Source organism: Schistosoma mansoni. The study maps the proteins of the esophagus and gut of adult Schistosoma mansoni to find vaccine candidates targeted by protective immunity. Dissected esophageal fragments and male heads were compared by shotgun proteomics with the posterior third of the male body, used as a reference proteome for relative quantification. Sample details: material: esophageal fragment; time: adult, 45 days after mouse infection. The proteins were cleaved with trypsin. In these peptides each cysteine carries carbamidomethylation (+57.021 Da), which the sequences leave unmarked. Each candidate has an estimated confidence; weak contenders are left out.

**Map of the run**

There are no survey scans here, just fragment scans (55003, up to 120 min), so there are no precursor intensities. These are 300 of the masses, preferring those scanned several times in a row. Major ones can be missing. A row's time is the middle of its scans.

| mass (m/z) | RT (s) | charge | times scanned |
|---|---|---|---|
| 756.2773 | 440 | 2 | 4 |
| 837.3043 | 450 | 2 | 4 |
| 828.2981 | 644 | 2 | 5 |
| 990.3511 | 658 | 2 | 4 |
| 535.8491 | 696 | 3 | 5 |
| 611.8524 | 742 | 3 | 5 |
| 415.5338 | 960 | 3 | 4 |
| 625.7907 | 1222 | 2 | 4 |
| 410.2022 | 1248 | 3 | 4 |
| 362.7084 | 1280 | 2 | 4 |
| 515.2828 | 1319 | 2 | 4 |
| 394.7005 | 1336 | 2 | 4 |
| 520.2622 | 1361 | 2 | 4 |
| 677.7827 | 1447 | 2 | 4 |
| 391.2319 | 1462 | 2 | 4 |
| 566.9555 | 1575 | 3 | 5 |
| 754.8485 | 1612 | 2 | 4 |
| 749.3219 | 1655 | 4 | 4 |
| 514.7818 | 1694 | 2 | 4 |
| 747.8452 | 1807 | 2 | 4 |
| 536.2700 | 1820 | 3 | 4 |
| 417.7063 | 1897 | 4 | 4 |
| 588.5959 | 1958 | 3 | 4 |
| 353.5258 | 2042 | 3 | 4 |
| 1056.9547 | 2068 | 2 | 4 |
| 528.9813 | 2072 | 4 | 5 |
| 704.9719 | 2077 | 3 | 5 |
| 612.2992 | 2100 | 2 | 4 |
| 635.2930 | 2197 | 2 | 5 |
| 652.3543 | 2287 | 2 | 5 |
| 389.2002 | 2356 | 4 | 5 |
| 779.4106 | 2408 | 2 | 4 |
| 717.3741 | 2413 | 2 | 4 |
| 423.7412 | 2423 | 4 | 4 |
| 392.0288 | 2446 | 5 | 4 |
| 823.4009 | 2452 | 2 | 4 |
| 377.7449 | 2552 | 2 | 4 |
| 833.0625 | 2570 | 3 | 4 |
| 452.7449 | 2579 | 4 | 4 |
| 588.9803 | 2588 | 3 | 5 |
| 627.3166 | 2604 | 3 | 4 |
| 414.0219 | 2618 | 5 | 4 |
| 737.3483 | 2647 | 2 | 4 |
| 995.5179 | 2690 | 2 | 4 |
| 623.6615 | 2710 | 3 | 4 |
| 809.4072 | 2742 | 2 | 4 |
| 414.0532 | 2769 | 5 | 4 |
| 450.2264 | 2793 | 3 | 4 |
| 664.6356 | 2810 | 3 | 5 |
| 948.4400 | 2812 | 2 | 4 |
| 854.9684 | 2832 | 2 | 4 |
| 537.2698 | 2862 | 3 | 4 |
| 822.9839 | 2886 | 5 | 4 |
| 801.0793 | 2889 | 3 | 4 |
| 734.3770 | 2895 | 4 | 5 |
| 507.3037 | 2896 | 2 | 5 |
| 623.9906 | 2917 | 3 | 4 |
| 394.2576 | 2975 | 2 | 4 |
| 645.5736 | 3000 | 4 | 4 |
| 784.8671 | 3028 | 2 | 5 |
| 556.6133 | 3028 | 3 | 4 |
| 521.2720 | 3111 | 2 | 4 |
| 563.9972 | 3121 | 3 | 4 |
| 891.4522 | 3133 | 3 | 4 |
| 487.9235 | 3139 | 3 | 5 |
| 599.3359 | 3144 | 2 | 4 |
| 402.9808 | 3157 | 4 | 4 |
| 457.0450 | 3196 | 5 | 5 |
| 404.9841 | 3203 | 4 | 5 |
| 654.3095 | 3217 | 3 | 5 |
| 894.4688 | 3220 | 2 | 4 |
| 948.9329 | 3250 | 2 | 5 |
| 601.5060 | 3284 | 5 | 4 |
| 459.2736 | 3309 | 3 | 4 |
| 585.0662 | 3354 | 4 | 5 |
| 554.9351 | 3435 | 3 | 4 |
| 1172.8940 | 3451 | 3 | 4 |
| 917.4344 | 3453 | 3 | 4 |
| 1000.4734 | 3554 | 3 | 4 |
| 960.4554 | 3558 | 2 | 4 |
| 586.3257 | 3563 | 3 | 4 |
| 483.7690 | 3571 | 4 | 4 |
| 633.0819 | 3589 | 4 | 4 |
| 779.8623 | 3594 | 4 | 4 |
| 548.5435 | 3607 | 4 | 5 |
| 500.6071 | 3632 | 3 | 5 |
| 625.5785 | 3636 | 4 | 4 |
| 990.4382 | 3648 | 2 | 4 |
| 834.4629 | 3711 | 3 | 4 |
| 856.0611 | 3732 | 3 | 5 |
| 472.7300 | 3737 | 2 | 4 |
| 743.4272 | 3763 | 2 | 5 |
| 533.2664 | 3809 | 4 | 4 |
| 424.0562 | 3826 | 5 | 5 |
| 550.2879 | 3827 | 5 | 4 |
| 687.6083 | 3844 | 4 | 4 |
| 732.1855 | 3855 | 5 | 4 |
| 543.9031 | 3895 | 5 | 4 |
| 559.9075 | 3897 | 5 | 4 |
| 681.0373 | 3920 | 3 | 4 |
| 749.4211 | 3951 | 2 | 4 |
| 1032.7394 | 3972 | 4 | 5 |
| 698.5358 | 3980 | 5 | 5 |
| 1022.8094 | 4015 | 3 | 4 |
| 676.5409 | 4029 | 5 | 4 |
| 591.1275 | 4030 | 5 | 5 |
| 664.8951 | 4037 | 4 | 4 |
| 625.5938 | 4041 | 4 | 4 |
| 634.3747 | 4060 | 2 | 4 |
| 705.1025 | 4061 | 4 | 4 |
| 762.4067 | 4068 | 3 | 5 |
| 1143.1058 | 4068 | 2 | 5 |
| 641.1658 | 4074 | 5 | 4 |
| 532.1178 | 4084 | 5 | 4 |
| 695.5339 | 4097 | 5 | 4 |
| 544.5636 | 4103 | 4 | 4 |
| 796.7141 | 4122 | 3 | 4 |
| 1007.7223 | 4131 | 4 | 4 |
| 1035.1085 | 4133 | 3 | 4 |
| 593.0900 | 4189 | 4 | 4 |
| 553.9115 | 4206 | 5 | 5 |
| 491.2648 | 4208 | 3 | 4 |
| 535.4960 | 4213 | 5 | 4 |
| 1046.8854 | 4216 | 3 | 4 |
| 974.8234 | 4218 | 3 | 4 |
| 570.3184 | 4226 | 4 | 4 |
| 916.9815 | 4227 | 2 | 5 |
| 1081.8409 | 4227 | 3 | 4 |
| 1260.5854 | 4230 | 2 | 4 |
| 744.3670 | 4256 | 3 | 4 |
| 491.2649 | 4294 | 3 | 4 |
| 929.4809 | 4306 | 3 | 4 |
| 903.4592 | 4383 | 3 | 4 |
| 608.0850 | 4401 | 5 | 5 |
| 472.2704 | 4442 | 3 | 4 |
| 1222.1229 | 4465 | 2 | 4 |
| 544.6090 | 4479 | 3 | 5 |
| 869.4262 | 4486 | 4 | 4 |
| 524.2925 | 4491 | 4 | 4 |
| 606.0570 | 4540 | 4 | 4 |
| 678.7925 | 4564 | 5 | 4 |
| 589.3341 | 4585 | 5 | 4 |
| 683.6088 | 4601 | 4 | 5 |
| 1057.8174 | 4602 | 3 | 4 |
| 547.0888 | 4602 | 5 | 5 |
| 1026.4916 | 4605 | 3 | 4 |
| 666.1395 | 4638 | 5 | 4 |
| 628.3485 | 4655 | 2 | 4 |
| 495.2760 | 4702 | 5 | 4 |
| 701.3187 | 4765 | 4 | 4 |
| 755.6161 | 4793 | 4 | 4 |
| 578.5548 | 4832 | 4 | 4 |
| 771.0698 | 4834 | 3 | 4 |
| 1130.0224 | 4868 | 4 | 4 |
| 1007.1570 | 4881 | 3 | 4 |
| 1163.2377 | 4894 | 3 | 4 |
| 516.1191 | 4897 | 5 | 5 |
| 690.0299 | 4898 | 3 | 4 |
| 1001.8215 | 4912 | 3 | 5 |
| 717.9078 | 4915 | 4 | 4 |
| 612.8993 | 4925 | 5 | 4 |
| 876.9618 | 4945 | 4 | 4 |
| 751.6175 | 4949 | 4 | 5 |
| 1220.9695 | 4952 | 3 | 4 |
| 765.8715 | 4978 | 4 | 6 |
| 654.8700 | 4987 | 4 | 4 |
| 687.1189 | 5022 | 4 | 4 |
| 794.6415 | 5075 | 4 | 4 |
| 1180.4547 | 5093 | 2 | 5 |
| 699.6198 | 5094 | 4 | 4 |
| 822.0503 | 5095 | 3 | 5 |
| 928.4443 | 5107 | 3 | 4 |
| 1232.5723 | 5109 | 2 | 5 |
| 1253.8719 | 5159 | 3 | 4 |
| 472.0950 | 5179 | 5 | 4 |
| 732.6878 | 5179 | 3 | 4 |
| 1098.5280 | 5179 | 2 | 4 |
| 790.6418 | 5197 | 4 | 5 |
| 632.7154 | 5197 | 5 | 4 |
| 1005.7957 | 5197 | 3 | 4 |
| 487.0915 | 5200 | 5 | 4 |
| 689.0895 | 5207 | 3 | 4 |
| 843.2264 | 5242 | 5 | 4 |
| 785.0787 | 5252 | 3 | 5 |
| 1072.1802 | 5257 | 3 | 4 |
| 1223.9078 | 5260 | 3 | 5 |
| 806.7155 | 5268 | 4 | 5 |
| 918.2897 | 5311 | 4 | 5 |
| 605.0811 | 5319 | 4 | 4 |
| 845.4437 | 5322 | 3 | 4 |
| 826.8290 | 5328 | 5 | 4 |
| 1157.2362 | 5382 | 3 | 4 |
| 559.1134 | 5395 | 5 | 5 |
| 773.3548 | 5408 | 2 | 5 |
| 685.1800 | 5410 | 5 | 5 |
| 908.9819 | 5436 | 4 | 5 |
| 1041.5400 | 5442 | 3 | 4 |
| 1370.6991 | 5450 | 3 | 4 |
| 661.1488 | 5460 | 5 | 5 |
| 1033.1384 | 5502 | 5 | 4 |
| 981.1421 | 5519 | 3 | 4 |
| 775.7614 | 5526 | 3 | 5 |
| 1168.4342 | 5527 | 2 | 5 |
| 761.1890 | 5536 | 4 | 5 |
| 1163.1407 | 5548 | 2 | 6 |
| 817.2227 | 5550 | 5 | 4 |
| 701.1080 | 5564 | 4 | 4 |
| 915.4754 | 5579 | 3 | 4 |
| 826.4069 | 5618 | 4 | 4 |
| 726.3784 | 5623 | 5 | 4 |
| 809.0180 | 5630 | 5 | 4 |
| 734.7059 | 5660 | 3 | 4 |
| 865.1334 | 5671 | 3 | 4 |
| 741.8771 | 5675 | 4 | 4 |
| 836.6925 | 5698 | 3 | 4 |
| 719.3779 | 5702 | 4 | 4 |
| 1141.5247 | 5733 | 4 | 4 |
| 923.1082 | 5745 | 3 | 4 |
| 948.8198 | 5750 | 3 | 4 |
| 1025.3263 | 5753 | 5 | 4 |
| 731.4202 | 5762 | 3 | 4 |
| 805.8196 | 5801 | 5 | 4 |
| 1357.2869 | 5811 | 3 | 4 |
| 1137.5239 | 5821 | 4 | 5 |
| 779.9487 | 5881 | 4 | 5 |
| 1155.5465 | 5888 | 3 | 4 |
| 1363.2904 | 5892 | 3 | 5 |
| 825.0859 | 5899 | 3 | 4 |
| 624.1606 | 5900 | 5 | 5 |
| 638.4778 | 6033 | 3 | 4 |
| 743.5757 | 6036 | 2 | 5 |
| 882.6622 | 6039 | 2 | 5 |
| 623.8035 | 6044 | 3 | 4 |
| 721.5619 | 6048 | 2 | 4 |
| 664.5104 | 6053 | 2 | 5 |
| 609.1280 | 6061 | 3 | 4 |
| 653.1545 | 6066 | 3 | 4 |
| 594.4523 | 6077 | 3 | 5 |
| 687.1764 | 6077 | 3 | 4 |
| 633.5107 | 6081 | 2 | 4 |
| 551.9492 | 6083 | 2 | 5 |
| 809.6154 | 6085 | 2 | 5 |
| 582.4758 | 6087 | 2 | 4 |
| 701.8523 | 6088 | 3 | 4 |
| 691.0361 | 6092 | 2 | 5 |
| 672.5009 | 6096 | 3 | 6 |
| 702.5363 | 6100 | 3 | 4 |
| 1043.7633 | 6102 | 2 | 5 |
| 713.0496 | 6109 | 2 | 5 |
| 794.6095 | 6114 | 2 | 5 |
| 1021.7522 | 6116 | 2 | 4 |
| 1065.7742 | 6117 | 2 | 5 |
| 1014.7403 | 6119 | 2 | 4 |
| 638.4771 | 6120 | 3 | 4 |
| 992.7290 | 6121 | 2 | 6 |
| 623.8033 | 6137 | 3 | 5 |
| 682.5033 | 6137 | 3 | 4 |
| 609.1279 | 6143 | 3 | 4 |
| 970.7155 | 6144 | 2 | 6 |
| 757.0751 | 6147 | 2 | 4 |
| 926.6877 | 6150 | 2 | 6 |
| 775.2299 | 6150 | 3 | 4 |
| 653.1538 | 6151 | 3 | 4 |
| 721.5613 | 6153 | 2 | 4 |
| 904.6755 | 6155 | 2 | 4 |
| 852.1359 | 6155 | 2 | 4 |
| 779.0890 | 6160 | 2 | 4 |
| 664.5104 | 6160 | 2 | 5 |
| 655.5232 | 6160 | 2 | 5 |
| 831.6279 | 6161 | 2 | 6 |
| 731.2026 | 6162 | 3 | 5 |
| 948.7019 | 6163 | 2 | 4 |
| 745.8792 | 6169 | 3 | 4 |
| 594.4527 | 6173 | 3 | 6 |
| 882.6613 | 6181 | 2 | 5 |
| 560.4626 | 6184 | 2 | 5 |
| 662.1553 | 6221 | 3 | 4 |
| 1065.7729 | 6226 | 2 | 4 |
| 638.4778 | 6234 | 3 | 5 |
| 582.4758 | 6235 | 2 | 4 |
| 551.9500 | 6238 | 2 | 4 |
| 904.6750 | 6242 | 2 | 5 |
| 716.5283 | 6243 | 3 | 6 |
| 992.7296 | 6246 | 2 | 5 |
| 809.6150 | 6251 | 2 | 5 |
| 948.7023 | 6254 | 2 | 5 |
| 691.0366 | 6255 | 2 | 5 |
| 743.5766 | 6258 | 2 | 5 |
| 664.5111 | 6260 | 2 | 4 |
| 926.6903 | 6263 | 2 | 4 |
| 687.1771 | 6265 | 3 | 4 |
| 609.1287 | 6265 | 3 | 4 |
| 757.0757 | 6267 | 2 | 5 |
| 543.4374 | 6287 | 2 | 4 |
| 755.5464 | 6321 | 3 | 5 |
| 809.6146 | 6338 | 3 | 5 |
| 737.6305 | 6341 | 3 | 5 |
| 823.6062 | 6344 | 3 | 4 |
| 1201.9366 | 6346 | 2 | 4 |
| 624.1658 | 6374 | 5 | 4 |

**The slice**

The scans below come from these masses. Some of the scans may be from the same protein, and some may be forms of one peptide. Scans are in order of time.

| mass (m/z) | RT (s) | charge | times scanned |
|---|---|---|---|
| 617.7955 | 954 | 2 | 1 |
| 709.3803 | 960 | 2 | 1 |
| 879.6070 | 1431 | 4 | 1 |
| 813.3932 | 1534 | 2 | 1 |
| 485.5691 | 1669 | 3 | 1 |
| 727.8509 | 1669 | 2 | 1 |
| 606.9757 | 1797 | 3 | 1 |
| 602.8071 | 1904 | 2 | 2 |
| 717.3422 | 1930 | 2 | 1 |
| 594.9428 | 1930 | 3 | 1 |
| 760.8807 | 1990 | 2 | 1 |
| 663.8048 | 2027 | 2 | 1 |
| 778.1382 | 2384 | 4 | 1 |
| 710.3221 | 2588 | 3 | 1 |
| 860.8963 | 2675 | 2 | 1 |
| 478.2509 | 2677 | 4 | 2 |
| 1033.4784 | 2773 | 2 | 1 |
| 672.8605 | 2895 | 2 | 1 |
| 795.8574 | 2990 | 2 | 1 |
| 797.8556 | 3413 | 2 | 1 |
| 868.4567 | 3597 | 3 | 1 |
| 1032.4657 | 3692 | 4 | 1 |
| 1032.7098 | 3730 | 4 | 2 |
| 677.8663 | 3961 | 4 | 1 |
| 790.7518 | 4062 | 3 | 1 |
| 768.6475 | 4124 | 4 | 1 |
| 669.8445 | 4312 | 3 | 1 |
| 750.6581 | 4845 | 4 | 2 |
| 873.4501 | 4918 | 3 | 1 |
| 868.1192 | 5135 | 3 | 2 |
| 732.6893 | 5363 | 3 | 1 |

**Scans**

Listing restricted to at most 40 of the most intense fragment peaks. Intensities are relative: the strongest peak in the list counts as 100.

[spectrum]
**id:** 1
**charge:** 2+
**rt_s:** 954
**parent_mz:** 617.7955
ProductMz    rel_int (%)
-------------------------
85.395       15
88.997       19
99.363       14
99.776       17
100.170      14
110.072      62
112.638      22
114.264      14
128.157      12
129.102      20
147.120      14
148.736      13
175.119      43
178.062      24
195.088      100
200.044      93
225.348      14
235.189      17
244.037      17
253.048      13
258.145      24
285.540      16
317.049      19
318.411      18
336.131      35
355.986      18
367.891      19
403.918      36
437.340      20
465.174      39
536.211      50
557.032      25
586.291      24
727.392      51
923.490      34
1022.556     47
Candidate peptides:
1. [-17.0265]-QSHEALSSHQK - 65%
Ions assigned: 110.072 = imm H, 536.211 = b5, 465.174 = b4, 336.131 = b3, 258.145 = y2-NH3, 586.291 = y5, 129.102 = y1-H2O

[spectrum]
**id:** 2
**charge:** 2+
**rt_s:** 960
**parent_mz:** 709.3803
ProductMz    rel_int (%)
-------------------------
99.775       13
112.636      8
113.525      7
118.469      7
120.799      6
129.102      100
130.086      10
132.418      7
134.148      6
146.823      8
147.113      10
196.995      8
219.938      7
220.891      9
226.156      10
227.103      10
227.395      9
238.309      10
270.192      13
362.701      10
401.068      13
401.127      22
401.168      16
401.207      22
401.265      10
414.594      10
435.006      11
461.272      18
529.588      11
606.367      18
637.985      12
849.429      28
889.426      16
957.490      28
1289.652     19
Candidate peptides:
1. KPETIATTN[+0.9840]GEKK - 85%
Ions assigned: 129.102 = y1-H2O, 849.429 = y8, 957.490 = b9, 1289.652 = y12, 461.272 = y4, 147.113 = y1, 362.701 = b7-NH3 2+, 226.156 = b2, 130.086 = y1-NH3

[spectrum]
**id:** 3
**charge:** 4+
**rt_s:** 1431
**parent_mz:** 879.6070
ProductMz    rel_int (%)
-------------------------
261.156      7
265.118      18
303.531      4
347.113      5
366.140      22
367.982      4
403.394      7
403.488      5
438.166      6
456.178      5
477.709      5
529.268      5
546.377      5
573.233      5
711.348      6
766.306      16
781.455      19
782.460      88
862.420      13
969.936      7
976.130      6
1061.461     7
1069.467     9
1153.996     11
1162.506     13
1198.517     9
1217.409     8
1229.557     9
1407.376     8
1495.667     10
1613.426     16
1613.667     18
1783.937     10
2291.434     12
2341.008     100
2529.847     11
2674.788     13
Candidate peptides: not identified

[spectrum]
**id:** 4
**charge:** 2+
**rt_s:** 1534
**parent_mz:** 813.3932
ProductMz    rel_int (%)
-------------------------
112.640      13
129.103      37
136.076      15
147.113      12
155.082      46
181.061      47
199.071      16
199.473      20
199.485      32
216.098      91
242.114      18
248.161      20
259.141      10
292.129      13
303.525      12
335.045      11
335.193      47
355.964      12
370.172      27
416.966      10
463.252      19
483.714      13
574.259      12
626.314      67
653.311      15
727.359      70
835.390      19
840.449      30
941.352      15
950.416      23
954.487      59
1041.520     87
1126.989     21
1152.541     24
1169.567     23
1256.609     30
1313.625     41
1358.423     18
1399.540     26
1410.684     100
Candidate peptides:
1. SQPGSQSNLTYQSTK - 99%
Ions assigned: 1410.684 = y13, 216.098 = b2, 1041.520 = y9, 727.359 = y6, 626.314 = y5, 954.487 = y8, 335.193 = y3, 155.082 = int PG, 1313.625 = y12, 129.103 = y1-H2O, 840.449 = y7, 1256.609 = y11, 370.172 = b4, 1152.541 = y10-NH3, 1169.567 = y10, 248.161 = y2, 463.252 = y4, 242.114 = int PGS, 199.071 = b2-NH3, 136.076 = imm Y, 292.129 = int YQ, 147.113 = y1

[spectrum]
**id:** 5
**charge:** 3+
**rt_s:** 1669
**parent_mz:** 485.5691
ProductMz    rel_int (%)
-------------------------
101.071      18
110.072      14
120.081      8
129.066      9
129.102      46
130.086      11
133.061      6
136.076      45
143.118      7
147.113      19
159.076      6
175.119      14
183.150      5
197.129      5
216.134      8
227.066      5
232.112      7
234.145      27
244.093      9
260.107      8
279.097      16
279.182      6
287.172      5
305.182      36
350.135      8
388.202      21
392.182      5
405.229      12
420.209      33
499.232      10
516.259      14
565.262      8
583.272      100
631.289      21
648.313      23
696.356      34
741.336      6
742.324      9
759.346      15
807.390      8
Candidate peptides:
1. KCVQDQIYDASK - 99%
Ions assigned: 583.272 = y5, 129.102 = y1-H2O, 136.076 = imm Y, 305.182 = y3, 696.356 = y6, 420.209 = y4, 234.145 = y2, 631.289 = b5, 388.202 = b3, 147.113 = y1, 101.071 = imm Q, 279.097 = int YD, 759.346 = b6, 516.259 = b4, 130.086 = y1-NH3, 499.232 = b4-NH3, 742.324 = b6-NH3, 244.093 = int QD, 260.107 = int CV, 807.390 = y7-NH3, 565.262 = y5-H2O, 216.134 = y2-H2O, 350.135 = int YDA, 232.112 = int CV-CO, 159.076 = int AS, 741.336 = b6-H2O, 287.172 = y3-H2O, 392.182 = int IYD

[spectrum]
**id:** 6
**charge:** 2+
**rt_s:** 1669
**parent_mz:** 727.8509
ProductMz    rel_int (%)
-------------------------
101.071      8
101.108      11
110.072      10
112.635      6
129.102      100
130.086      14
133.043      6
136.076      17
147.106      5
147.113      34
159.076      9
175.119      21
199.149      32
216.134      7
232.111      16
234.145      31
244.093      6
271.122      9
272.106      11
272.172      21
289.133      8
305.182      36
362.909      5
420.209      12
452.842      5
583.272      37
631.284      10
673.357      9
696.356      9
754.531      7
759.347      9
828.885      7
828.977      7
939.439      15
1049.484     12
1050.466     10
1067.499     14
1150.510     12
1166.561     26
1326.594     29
Same neutral mass as scan 5, at another charge and at about the same time. Recurring here: that scan's b5, b6, y1, y2, y3, y4, y5 and y6.
Candidate peptides:
1. KCVQDQIYDASK - 99%
Ions assigned: 129.102 = y1-H2O, 583.272 = y5, 305.182 = y3, 147.113 = y1, 234.145 = y2, 1326.594 = y11, 1166.561 = y10, 136.076 = imm Y, 939.439 = y8, 130.086 = y1-NH3, 1067.499 = y9, 1049.484 = y9-H2O, 1150.510 = b9, 420.209 = y4, 101.108 = a1, 272.106 = b2-NH3, 631.284 = b5, 1050.466 = y9-NH3, 759.347 = b6, 271.122 = b2-H2O, 696.356 = y6, 159.076 = int AS, 289.133 = b2, 101.071 = imm Q, 216.134 = y2-H2O, 133.043 = imm C(cam), 244.093 = int QD

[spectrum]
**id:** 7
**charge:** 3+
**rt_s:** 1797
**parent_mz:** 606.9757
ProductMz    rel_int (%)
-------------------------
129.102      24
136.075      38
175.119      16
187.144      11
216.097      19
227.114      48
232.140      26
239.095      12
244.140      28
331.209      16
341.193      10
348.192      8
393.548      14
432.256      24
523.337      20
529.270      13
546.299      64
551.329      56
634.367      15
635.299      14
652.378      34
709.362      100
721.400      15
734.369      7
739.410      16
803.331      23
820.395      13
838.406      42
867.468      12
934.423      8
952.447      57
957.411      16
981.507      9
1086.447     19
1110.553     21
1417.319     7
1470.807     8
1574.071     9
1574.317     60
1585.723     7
Candidate peptides:
1. SRPPLTSQNEYNTVGR - 99%
Ions assigned: 709.362 = y6, 546.299 = y5, 952.447 = y8, 551.329 = b5, 227.114 = b2-NH3, 838.406 = y7, 136.075 = imm Y, 652.378 = b6, 244.140 = b2, 232.140 = y2, 432.256 = y4, 1110.553 = b10, 523.337 = a5, 216.097 = int SQ, 739.410 = b7, 175.119 = y1, 331.209 = y3, 721.400 = b7-H2O, 634.367 = b6-H2O, 820.395 = y7-H2O, 529.270 = y5-NH3, 867.468 = b8, 341.193 = b3, 981.507 = b9

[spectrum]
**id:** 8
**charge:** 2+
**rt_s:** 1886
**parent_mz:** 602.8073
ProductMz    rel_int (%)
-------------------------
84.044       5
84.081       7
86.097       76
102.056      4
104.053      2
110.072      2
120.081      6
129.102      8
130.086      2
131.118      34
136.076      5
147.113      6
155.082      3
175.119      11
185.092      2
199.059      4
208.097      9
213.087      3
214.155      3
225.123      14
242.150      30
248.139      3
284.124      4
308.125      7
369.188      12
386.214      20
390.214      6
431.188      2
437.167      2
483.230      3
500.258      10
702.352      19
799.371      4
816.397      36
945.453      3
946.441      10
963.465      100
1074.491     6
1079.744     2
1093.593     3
Candidate peptides:
1. LQFNTTNPNR - 99%
Ions assigned: 963.465 = y8, 86.097 = imm L/I, 816.397 = y7, 242.150 = b2, 386.214 = y3, 702.352 = y6, 225.123 = b2-NH3, 369.188 = y3-NH3, 175.119 = y1, 946.441 = y8-NH3, 500.258 = y4, 120.081 = imm F, 1074.491 = y9-NH3, 84.044 = imm Q-NH3, 799.371 = y7-NH3, 945.453 = y8-H2O, 483.230 = y4-NH3, 214.155 = a2, 431.188 = int NTTN

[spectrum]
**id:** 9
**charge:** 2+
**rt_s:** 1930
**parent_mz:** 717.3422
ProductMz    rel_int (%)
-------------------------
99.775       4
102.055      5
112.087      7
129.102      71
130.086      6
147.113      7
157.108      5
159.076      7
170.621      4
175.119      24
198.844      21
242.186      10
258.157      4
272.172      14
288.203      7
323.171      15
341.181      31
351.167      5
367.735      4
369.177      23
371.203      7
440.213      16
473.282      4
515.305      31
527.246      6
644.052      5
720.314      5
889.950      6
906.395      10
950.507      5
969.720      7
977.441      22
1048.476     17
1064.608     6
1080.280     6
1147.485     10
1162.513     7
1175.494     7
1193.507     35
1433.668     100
Candidate peptides:
1. [-17.0265]-QGSIASNYDSRPR - 99%
Ions assigned: 1433.668 = parent, 341.181 = a4, 515.305 = y4, 175.119 = y1, 369.177 = b4, 977.441 = y8-NH3, 1048.476 = y9-NH3, 440.213 = b5, 272.172 = y2, 112.087 = imm R-NH3, 1162.513 = b11, 527.246 = b6, 157.108 = y1-H2O, 351.167 = b4-H2O

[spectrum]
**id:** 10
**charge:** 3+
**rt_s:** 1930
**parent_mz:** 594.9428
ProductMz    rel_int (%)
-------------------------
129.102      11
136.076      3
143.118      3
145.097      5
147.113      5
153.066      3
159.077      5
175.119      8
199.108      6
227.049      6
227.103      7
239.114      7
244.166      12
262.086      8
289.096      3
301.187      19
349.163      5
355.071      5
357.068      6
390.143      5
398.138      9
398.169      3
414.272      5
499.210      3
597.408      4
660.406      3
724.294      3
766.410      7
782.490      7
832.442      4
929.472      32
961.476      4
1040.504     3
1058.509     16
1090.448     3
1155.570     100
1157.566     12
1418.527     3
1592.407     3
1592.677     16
Candidate peptides: unidentified

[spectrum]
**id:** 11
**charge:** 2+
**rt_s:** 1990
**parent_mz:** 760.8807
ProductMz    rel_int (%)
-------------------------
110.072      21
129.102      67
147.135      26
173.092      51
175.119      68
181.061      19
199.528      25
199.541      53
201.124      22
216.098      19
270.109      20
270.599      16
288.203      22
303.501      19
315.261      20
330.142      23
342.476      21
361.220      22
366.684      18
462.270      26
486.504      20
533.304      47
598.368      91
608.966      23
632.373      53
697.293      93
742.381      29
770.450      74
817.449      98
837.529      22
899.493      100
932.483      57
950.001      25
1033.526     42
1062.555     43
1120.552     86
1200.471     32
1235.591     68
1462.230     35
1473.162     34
Candidate peptides:
1. ATLDSTDGQVATVSR - 99%
Ions assigned: 817.449 = y8, 1120.552 = y11, 175.119 = y1, 1235.591 = y12, 932.483 = y9, 632.373 = y6, 173.092 = b2, 533.304 = y5, 1033.526 = y10, 462.270 = y4, 361.220 = y3

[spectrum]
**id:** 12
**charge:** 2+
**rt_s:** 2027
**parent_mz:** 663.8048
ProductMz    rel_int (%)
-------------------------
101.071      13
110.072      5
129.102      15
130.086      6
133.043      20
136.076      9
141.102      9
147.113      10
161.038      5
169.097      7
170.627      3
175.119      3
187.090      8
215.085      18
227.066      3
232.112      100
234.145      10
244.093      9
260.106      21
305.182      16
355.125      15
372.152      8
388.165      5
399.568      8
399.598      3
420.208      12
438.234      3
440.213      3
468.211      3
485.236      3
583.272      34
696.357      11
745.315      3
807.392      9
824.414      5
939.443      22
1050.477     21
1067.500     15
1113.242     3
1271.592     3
Against scan 5, this peptide measures about 128.09 Da lighter. Shared peaks include that scan's y1, y2, y3, y4, y5 and y6. Shifted by that mass: scan 5's b3 to 260.106 (b2 here), b4 to 388.165 (b3 here).
Candidate peptides:
1. CVQDQIYDASK - 99%
Ions assigned: 232.112 = a2, 583.272 = y5, 939.443 = y8, 1050.477 = y9-NH3, 260.106 = b2, 133.043 = a1, 305.182 = y3, 1067.500 = y9, 129.102 = y1-H2O, 101.071 = imm Q, 420.208 = y4, 696.357 = y6, 147.113 = y1, 234.145 = y2, 807.392 = y7-NH3, 136.076 = imm Y, 244.093 = int QD, 372.152 = int QDQ, 130.086 = y1-NH3, 388.165 = b3, 824.414 = y7, 485.236 = int QDQI

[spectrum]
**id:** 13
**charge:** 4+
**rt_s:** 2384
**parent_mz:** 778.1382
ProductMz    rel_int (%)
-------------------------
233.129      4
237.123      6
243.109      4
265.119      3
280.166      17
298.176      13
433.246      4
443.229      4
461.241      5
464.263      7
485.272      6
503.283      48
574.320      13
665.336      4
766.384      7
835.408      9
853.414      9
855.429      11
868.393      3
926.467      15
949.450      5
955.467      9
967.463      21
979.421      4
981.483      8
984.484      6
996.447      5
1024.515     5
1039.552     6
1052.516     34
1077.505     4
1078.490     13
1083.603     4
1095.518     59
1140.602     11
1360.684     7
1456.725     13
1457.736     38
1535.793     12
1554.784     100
Candidate peptides:
1. VGGIHSNTSNQPVTYPPGYTIASGHAPGTTK - 99%
Ions assigned: 1554.784 = y16, 1095.518 = b11, 503.283 = y5, 1457.736 = y15, 967.463 = b10, 280.166 = int PVT-H2O, 926.467 = y10, 1078.490 = b11-NH3, 574.320 = y6, 298.176 = int PVT, 1140.602 = y12, 855.429 = y9, 835.408 = b9-H2O, 853.414 = b9, 1360.684 = y14, 464.263 = b5, 766.384 = b8, 237.123 = int TY-CO, 1039.552 = y11, 485.272 = y5-H2O, 461.241 = int PVTY, 949.450 = b10-H2O, 665.336 = b7, 1077.505 = b11-H2O, 243.109 = int NQ, 265.119 = int TY

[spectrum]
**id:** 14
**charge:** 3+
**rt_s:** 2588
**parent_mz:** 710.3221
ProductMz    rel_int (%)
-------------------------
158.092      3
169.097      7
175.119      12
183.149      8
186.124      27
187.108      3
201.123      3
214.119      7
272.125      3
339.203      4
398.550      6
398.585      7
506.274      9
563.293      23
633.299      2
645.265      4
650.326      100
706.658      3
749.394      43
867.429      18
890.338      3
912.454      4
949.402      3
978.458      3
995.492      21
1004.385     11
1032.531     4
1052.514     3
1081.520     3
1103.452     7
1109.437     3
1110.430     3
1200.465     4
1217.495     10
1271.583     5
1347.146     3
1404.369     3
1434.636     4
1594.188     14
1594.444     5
Candidate peptides: no reliable match

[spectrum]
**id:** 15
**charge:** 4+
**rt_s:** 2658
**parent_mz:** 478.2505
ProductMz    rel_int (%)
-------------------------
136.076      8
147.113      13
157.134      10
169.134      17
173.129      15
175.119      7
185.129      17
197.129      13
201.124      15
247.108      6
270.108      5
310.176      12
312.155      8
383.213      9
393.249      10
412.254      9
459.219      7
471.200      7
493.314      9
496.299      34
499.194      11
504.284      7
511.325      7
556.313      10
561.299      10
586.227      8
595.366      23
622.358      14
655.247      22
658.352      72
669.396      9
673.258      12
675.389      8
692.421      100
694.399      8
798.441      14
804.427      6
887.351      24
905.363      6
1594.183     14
Candidate peptides:
1. EYSHSSVDLTVPVLHAR - 90%
Ions assigned: 692.421 = y6, 496.299 = y4, 887.351 = b8-H2O, 595.366 = y5, 169.134 = int VP-CO, 173.129 = int TV-CO, 201.124 = int TV, 197.129 = int VP, 673.258 = b6-H2O, 499.194 = b4-H2O, 383.213 = y3, 136.076 = imm Y, 586.227 = b5-H2O, 675.389 = y6-NH3, 175.119 = y1, 905.363 = b8

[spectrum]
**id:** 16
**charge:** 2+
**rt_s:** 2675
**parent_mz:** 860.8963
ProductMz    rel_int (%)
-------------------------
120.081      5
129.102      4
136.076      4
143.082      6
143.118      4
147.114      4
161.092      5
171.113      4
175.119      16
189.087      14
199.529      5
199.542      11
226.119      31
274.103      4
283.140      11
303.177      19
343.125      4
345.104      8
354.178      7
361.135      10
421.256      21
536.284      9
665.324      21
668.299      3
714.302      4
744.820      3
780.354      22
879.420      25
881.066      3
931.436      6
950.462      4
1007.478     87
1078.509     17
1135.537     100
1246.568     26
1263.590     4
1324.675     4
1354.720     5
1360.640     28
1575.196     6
Candidate peptides:
1. STGDPQGAGAVDEDVFR - 99%
Ions assigned: 1135.537 = y11, 1007.478 = y9, 226.119 = int PQ, 1360.640 = y13, 1246.568 = y12-NH3, 879.420 = y7, 780.354 = y6, 421.256 = y3, 665.324 = y5, 1078.509 = y10, 175.119 = y1, 189.087 = b2, 283.140 = int PQG, 361.135 = b4, 536.284 = y4, 354.178 = int PQGA, 120.081 = imm F, 161.092 = a2, 950.462 = y8, 1263.590 = y12, 343.125 = b4-H2O, 143.118 = int AV-CO, 171.113 = int AV, 274.103 = int TGD, 714.302 = b8

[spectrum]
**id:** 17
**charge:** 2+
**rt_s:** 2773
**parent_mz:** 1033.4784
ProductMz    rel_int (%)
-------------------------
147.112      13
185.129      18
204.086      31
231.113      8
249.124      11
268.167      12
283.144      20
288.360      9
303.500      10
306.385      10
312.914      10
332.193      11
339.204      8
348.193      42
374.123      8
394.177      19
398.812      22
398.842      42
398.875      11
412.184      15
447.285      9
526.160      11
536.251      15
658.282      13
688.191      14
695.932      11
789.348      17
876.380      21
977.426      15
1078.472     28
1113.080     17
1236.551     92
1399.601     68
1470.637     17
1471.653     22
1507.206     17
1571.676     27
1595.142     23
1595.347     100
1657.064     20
Candidate peptides:
1. LAYFTAYGTTTSNNNDGQK - 99%
Ions assigned: 1236.551 = y12, 1399.601 = y13, 348.193 = b3, 1078.472 = y10, 1571.676 = y15, 1471.653 = y14 13C, 876.380 = y8, 394.177 = int YFT-H2O, 185.129 = b2, 1470.637 = y14, 789.348 = y7, 977.426 = y9, 412.184 = int YFT, 658.282 = y6-NH3, 147.112 = y1, 249.124 = int FT, 332.193 = y3, 231.113 = int FT-H2O

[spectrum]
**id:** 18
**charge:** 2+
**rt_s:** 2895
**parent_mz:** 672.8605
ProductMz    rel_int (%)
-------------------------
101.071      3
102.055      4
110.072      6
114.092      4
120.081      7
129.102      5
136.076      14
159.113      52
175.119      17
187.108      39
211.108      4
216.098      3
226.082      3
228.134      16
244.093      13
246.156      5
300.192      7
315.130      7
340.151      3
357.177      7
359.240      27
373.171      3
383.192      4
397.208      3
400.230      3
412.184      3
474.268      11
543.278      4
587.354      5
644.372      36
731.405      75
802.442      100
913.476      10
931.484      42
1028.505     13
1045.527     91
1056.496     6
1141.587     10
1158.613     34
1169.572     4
Candidate peptides:
1. SVINEASGLDIAR - 99%
Ions assigned: 802.442 = y8, 1045.527 = y10, 731.405 = y7, 159.113 = a2, 931.484 = y9, 187.108 = b2, 644.372 = y6, 1158.613 = y11, 359.240 = y3, 175.119 = y1, 228.134 = int IN, 244.093 = int NE, 1028.505 = y10-NH3, 474.268 = y4, 1141.587 = y11-NH3, 913.476 = y9-H2O, 357.177 = int INE, 315.130 = int NEA, 300.192 = b3, 246.156 = y2, 587.354 = y5, 102.055 = imm E, 543.278 = b5, 226.082 = int NE-H2O, 216.098 = int ASG, 397.208 = b4-NH3, 373.171 = int SGLD

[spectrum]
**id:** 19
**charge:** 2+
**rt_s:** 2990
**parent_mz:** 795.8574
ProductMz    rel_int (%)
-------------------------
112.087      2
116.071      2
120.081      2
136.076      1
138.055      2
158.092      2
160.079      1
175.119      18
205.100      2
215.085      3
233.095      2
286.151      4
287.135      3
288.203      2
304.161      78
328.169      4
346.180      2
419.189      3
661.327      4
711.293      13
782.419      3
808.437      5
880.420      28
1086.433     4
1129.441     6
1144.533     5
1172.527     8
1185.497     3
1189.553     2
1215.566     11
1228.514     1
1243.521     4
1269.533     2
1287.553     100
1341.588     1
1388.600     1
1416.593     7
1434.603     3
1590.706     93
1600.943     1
Candidate peptides: no peptide assigned

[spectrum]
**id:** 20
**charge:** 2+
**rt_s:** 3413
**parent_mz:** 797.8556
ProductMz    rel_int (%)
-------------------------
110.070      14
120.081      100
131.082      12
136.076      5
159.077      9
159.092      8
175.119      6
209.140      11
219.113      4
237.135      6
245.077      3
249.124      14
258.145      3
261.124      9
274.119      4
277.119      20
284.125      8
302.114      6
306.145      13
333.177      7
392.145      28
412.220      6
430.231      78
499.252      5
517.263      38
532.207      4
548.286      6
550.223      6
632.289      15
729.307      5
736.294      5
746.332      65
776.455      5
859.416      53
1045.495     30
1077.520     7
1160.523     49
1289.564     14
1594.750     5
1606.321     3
Candidate peptides:
1. SAFEDWINDSPGEK - 99%
Ions assigned: 120.081 = imm F, 430.231 = y4, 746.332 = y7, 859.416 = y8, 1160.523 = y10, 517.263 = y5, 1045.495 = y9, 392.145 = int FED, 277.119 = int FE, 632.289 = y6, 249.124 = int FE-CO, 1289.564 = y11, 306.145 = b3, 131.082 = a2, 159.077 = b2, 284.125 = int PGE, 159.092 = imm W, 333.177 = y3, 412.220 = y4-H2O, 302.114 = int DW, 729.307 = y7-NH3, 736.294 = b6, 499.252 = y5-H2O, 532.207 = b5-H2O, 219.113 = int AF, 274.119 = int DW-CO, 258.145 = y2-H2O, 245.077 = int ED

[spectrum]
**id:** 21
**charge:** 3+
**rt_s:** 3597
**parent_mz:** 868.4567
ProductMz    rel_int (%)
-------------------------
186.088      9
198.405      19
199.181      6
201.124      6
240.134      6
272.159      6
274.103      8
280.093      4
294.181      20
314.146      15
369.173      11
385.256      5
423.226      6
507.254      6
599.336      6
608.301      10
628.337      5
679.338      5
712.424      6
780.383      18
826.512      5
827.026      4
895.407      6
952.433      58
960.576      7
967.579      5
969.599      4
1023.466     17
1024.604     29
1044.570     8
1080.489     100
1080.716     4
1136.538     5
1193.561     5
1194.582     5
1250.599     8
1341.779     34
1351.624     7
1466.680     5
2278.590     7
Candidate peptides:
1. LIEKDLIAAGLSEGIGAGDTATTGSSR - 99%
Ions assigned: 1080.489 = y12, 952.433 = y10, 1024.604 = b10, 780.383 = y8, 1023.466 = y11, 608.301 = y6, 186.088 = int GAG, 274.103 = int SEG, 1250.599 = y14, 199.181 = a2, 895.407 = y9, 712.424 = b6, 201.124 = int LS, 599.336 = b5, 507.254 = y5, 967.579 = b9, 679.338 = y7, 1193.561 = y13, 1466.680 = y16
Further peaks fit a co-eluting peptide: TAVLSQSCLFEDPIR (2+), giving 272.159 = b3, 385.256 = y3, 1136.538 = y9, 1351.624 = b12

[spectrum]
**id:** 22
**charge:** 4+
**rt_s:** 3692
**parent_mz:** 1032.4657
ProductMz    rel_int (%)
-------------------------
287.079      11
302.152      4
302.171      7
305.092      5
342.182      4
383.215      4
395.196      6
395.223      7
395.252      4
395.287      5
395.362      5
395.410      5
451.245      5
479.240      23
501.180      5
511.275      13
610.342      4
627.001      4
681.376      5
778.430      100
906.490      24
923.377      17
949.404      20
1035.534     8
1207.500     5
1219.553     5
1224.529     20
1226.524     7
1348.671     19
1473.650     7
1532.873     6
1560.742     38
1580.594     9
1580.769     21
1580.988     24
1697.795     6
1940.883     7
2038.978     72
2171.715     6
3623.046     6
Candidate peptides:
1. TISPCENFFQYACGSYYPPFHPDQNAEQPAVQAHR - 90%
Ions assigned: 778.430 = y7, 2038.978 = y18, 1560.742 = y14, 906.490 = y8, 479.240 = int PPFH, 949.404 = b8, 1224.529 = b10, 1348.671 = y12, 511.275 = y4, 287.079 = int CGS-H2O, 1035.534 = y9, 302.171 = b3, 1697.795 = y15, 501.180 = int PCEN, 305.092 = int CGS, 1207.500 = b10-NH3, 681.376 = y6, 342.182 = int PPF, 383.215 = y3, 610.342 = y5

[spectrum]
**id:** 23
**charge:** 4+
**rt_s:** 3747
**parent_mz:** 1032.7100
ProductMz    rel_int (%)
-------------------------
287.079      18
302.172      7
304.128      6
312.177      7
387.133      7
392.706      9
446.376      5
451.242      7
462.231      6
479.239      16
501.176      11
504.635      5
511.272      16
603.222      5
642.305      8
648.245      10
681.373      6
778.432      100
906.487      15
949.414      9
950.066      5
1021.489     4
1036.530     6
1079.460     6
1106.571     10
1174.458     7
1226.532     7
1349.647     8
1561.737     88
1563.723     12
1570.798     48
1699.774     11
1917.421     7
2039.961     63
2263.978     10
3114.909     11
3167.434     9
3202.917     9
Compared with scan 22, the neutral mass is about 0.98 Da heavier. Shared peaks include that scan's b3, b8, y4, y6, y7 and y8. Shifted by that mass: that scan's y12 to 1349.647, y14 to 1561.737, y18 to 2039.961.
Candidate peptides:
1. TISPCENFFQYACGSYYPPFHPDQN[+0.9840]AEQPAVQAHR - 75%
2. TISPCENFFQYACGSYYPPFHPDQ[+0.9840]NAEQPAVQAHR - 15%
The fragments leave the site open.
Ions assigned (best match): 778.432 = y7, 1561.737 = y14, 2039.961 = y18, 479.239 = int PPFH, 511.272 = y4, 906.487 = y8, 501.176 = int PCEN, 648.245 = int PCENF, 1106.571 = y10, 949.414 = b8, 1349.647 = y12, 387.133 = int PCE, 312.177 = y2, 302.172 = b3, 681.373 = y6, 1079.460 = b9-NH3

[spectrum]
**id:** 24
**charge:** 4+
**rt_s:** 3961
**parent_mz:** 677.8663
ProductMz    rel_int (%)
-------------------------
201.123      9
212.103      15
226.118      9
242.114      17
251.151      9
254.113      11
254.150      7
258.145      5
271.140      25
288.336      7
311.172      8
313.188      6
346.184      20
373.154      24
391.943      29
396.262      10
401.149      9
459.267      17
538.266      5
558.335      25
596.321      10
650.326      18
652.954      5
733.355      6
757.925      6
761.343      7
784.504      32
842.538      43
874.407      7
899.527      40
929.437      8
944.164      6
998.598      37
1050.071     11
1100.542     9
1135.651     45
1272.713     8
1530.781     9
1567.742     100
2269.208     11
Candidate peptides:
1. NGVSPGVGIVQAVEEHHVDLIVIGNR - 90%
Ions assigned: 1135.651 = y10, 899.527 = y8, 998.598 = y9, 784.504 = y7, 271.140 = b3, 558.335 = y5, 346.184 = y3, 650.326 = b8-H2O, 242.114 = int SPG, 459.267 = y4, 254.113 = b3-NH3, 1272.713 = y11, 311.172 = int PGVG, 254.150 = int PGV

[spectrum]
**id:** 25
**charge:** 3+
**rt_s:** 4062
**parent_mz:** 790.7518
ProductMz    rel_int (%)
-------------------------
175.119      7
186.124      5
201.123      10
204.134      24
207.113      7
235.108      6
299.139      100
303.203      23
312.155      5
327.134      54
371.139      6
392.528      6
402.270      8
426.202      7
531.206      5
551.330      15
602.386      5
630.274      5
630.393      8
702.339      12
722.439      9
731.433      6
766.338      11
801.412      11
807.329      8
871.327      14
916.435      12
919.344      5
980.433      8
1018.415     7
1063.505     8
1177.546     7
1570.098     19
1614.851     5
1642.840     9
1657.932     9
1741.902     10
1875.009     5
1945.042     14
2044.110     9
Candidate peptides:
1. YYVATDVRPTCSLLESLVVGK - 90%
Ions assigned: 299.139 = a2, 327.134 = b2, 204.134 = y2, 303.203 = y3, 1945.042 = y18, 201.123 = int SL, 1657.932 = y15, 2044.110 = y19, 402.270 = y4, 426.202 = b3, 731.433 = y7, 602.386 = y6, 186.124 = y2-H2O

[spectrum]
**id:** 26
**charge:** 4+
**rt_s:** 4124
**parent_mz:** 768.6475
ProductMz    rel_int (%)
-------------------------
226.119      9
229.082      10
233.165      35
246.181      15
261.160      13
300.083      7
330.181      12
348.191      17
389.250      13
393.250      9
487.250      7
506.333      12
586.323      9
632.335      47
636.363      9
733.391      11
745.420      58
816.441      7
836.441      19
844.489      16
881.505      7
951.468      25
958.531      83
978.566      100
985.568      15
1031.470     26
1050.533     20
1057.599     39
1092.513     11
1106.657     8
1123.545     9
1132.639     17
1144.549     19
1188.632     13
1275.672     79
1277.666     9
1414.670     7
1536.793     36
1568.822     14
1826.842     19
Candidate peptides:
1. VKPIYVDVAFLPGSGNSNYVDAEWFKR - 90%
Ions assigned: 951.468 = y7, 1050.533 = y8, 836.441 = y6, 1826.842 = y16, 1132.639 = b10, 985.568 = b9, 636.363 = y4, 1414.670 = y11
Further peaks fit a co-eluting peptide: FISMVNVLGADTLR (2+), giving 261.160 = b2, 348.191 = b3, 389.250 = y3, 632.335 = y6, 745.420 = y7, 844.489 = y8, 958.531 = y9, 1057.599 = y10, 1188.632 = y11, 1275.672 = y12

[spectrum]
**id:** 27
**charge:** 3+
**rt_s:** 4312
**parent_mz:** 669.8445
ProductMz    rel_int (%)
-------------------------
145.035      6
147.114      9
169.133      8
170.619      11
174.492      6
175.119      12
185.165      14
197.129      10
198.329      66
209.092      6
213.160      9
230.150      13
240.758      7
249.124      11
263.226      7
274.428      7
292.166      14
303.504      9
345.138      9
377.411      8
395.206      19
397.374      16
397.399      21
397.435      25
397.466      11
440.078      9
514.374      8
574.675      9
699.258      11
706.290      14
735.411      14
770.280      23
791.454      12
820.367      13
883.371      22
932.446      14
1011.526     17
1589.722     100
Candidate peptides: no reliable match

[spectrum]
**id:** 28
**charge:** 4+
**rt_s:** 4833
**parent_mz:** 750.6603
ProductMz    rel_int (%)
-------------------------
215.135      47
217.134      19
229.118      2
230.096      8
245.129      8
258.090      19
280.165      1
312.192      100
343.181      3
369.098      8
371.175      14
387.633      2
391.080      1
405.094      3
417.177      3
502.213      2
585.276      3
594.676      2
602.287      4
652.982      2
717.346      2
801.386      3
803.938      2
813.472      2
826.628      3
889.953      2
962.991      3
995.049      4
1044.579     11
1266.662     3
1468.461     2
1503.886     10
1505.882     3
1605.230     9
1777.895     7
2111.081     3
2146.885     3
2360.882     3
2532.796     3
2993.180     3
Candidate peptides:
1. LKRTLLGSVSSYVVHNAYVPCIMVPPV - 60%
Ions assigned: 312.192 = y3, 371.175 = int PCI, 1044.579 = b19 2+, 1503.886 = b14, 995.049 = b18 2+, 502.213 = int PCIM

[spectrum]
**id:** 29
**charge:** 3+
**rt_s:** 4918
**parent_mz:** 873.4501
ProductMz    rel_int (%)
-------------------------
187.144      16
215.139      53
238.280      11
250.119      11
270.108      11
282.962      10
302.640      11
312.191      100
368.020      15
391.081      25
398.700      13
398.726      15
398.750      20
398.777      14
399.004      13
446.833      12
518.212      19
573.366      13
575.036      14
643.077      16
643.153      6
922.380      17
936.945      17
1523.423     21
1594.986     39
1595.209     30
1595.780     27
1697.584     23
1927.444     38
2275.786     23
Candidate peptides:
1. TLLGSVSSYVVHNAYVPCIM[+15.9949]VPPV - 60%
Ions assigned: 312.191 = y3, 215.139 = b2, 518.212 = int PCIM[+15.9949], 187.144 = a2

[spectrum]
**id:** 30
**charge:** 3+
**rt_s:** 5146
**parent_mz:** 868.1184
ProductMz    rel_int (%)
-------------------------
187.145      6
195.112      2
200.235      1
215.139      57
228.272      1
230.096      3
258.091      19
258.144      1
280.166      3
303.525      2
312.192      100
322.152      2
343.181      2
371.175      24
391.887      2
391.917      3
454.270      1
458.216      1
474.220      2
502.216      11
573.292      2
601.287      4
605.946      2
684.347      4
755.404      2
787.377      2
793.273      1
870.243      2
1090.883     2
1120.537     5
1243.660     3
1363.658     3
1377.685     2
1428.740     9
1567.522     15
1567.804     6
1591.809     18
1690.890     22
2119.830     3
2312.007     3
Candidate peptides:
1. TLLGSVSSYVVHNAYVPCIMVPPV - 90%
Ions assigned: 312.192 = y3, 215.139 = b2, 371.175 = int PCI, 1690.890 = b16, 258.091 = int PC, 1591.809 = b15, 502.216 = int PCIM, 1428.740 = b14, 187.145 = a2, 601.287 = int PCIMV, 230.096 = int PC-CO, 1243.660 = b12, 195.112 = int PP, 258.144 = int LGS, 454.270 = b5-H2O

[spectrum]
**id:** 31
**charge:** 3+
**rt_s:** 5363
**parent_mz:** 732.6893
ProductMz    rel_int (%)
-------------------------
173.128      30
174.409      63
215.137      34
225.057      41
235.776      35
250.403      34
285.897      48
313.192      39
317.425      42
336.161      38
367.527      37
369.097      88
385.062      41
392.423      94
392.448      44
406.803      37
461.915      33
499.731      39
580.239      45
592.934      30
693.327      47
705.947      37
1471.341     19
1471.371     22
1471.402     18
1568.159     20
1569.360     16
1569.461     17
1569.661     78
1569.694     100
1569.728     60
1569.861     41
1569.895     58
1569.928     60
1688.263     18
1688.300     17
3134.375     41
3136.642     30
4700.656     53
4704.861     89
Candidate peptides: not identified

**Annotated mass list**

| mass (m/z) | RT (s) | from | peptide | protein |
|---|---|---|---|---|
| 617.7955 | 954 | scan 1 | [-17.0265]-QSHEALSSHQK (uncertain) | Putative clasp2 protein (A0A5K4EUM0), if the peptide is right |
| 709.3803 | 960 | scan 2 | KPETIATTN[+0.9840]GEKK | Putative microtubule-associated protein (A0A3Q0KMF7) |
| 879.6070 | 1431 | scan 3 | unknown | - |
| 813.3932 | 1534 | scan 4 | SQPGSQSNLTYQSTK | Putative clasp2 protein (A0A5K4EUM0) |
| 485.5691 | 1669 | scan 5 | KCVQDQIYDASK | Family M13 non-peptidase homologue (M13 family) (A0A3Q0KBE3) |
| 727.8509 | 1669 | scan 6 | KCVQDQIYDASK | Family M13 non-peptidase homologue (M13 family) (A0A3Q0KBE3) |
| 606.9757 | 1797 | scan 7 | SRPPLTSQNEYNTVGR | Putative clasp2 protein (A0A5K4EUM0) |
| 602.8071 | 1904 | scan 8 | LQFNTTNPNR | Putative clasp2 protein (A0A5K4EUM0) |
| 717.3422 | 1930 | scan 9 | [-17.0265]-QGSIASNYDSRPR | Putative clasp2 protein (A0A5K4EUM0) |
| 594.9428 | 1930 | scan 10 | unknown | - |
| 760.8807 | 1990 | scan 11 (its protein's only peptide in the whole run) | ATLDSTDGQVATVSR | MATH domain-containing protein (A0A3Q0KPW3) (rests on one peptide) |
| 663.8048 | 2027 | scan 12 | CVQDQIYDASK | Family M13 non-peptidase homologue (M13 family) (A0A3Q0KBE3) |
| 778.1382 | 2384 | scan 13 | VGGIHSNTSNQPVTYPPGYTIASGHAPGTTK | Putative microtubule-associated protein (A0A3Q0KMF7) |
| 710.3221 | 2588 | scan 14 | unknown | - |
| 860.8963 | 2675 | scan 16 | STGDPQGAGAVDEDVFR | Putative clasp2 protein (A0A5K4EUM0) |
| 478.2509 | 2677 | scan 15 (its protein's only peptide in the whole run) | EYSHSSVDLTVPVLHAR | NADH dehydrogenase [ubiquinone] 1 alpha subcomplex subunit 6 (A0A146MHS2) (rests on one peptide) |
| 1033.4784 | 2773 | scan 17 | LAYFTAYGTTTSNNNDGQK | Putative clasp2 protein (A0A5K4EUM0) |
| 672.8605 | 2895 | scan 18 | SVINEASGLDIAR | Family M13 non-peptidase homologue (M13 family) (A0A3Q0KBE3) |
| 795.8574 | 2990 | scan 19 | unknown | - |
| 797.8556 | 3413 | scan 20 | SAFEDWINDSPGEK | Family M13 non-peptidase homologue (M13 family) (A0A3Q0KBE3) |
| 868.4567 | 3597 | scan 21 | LIEKDLIAAGLSEGIGAGDTATTGSSR | Putative clasp2 protein (A0A5K4EUM0) |
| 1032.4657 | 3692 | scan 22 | TISPCENFFQYACGSYYPPFHPDQNAEQPAVQAHR | Family M13 non-peptidase homologue (M13 family) (A0A3Q0KBE3) |
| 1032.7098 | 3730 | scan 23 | TISPCENFFQYACGSYYPPFHPDQN[+0.9840]AEQPAVQAHR (site uncertain) | Family M13 non-peptidase homologue (M13 family) (A0A3Q0KBE3) |
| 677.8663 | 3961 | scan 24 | NGVSPGVGIVQAVEEHHVDLIVIGNR | Usp domain-containing protein (A0A5K4FGW4) |
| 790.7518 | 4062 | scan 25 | YYVATDVRPTCSLLESLVVGK | Putative microtubule-associated protein (A0A3Q0KMF7) |
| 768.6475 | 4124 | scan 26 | VKPIYVDVAFLPGSGNSNYVDAEWFKR | Putative microtubule-associated protein (A0A3Q0KMF7) |
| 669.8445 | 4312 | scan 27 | unknown | - |
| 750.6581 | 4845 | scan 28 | LKRTLLGSVSSYVVHNAYVPCIMVPPV (uncertain) | Usp domain-containing protein (A0A5K4FGW4), if the peptide is right |
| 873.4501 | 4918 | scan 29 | TLLGSVSSYVVHNAYVPCIM[+15.9949]VPPV (uncertain) | Usp domain-containing protein (A0A5K4FGW4), if the peptide is right |
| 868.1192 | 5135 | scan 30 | TLLGSVSSYVVHNAYVPCIMVPPV | Usp domain-containing protein (A0A5K4FGW4) |
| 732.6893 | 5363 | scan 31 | unknown | - |

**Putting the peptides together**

- Scans 2, 13, 25 and 26: 4 peptides of Putative microtubule-associated protein (A0A3Q0KMF7). These scans cover residues 765-777, 812-842, 849-875 and 880-900 of its 975 residues.
- Scans 4, 7, 8, 9, 16, 17 and 21: 7 peptides of Putative clasp2 protein (A0A5K4EUM0). These scans cover residues 31-47, 279-320, 339-354, 358-370 and 392-420 of its 1265 residues. Scan 1 may belong here too.
- Scans 5, 6, 12, 18, 20, 22 and 23: 5 peptides of Family M13 non-peptidase homologue (M13 family) (A0A3Q0KBE3). These scans cover residues 139-173, 736-747 and 770-796 of its 878 residues.
- Scans 24 and 30: 2 peptides of Usp domain-containing protein (A0A5K4FGW4). These scans cover residues 100-125 and 133-156 of its 156 residues. Scans 28 and 29 may belong here too.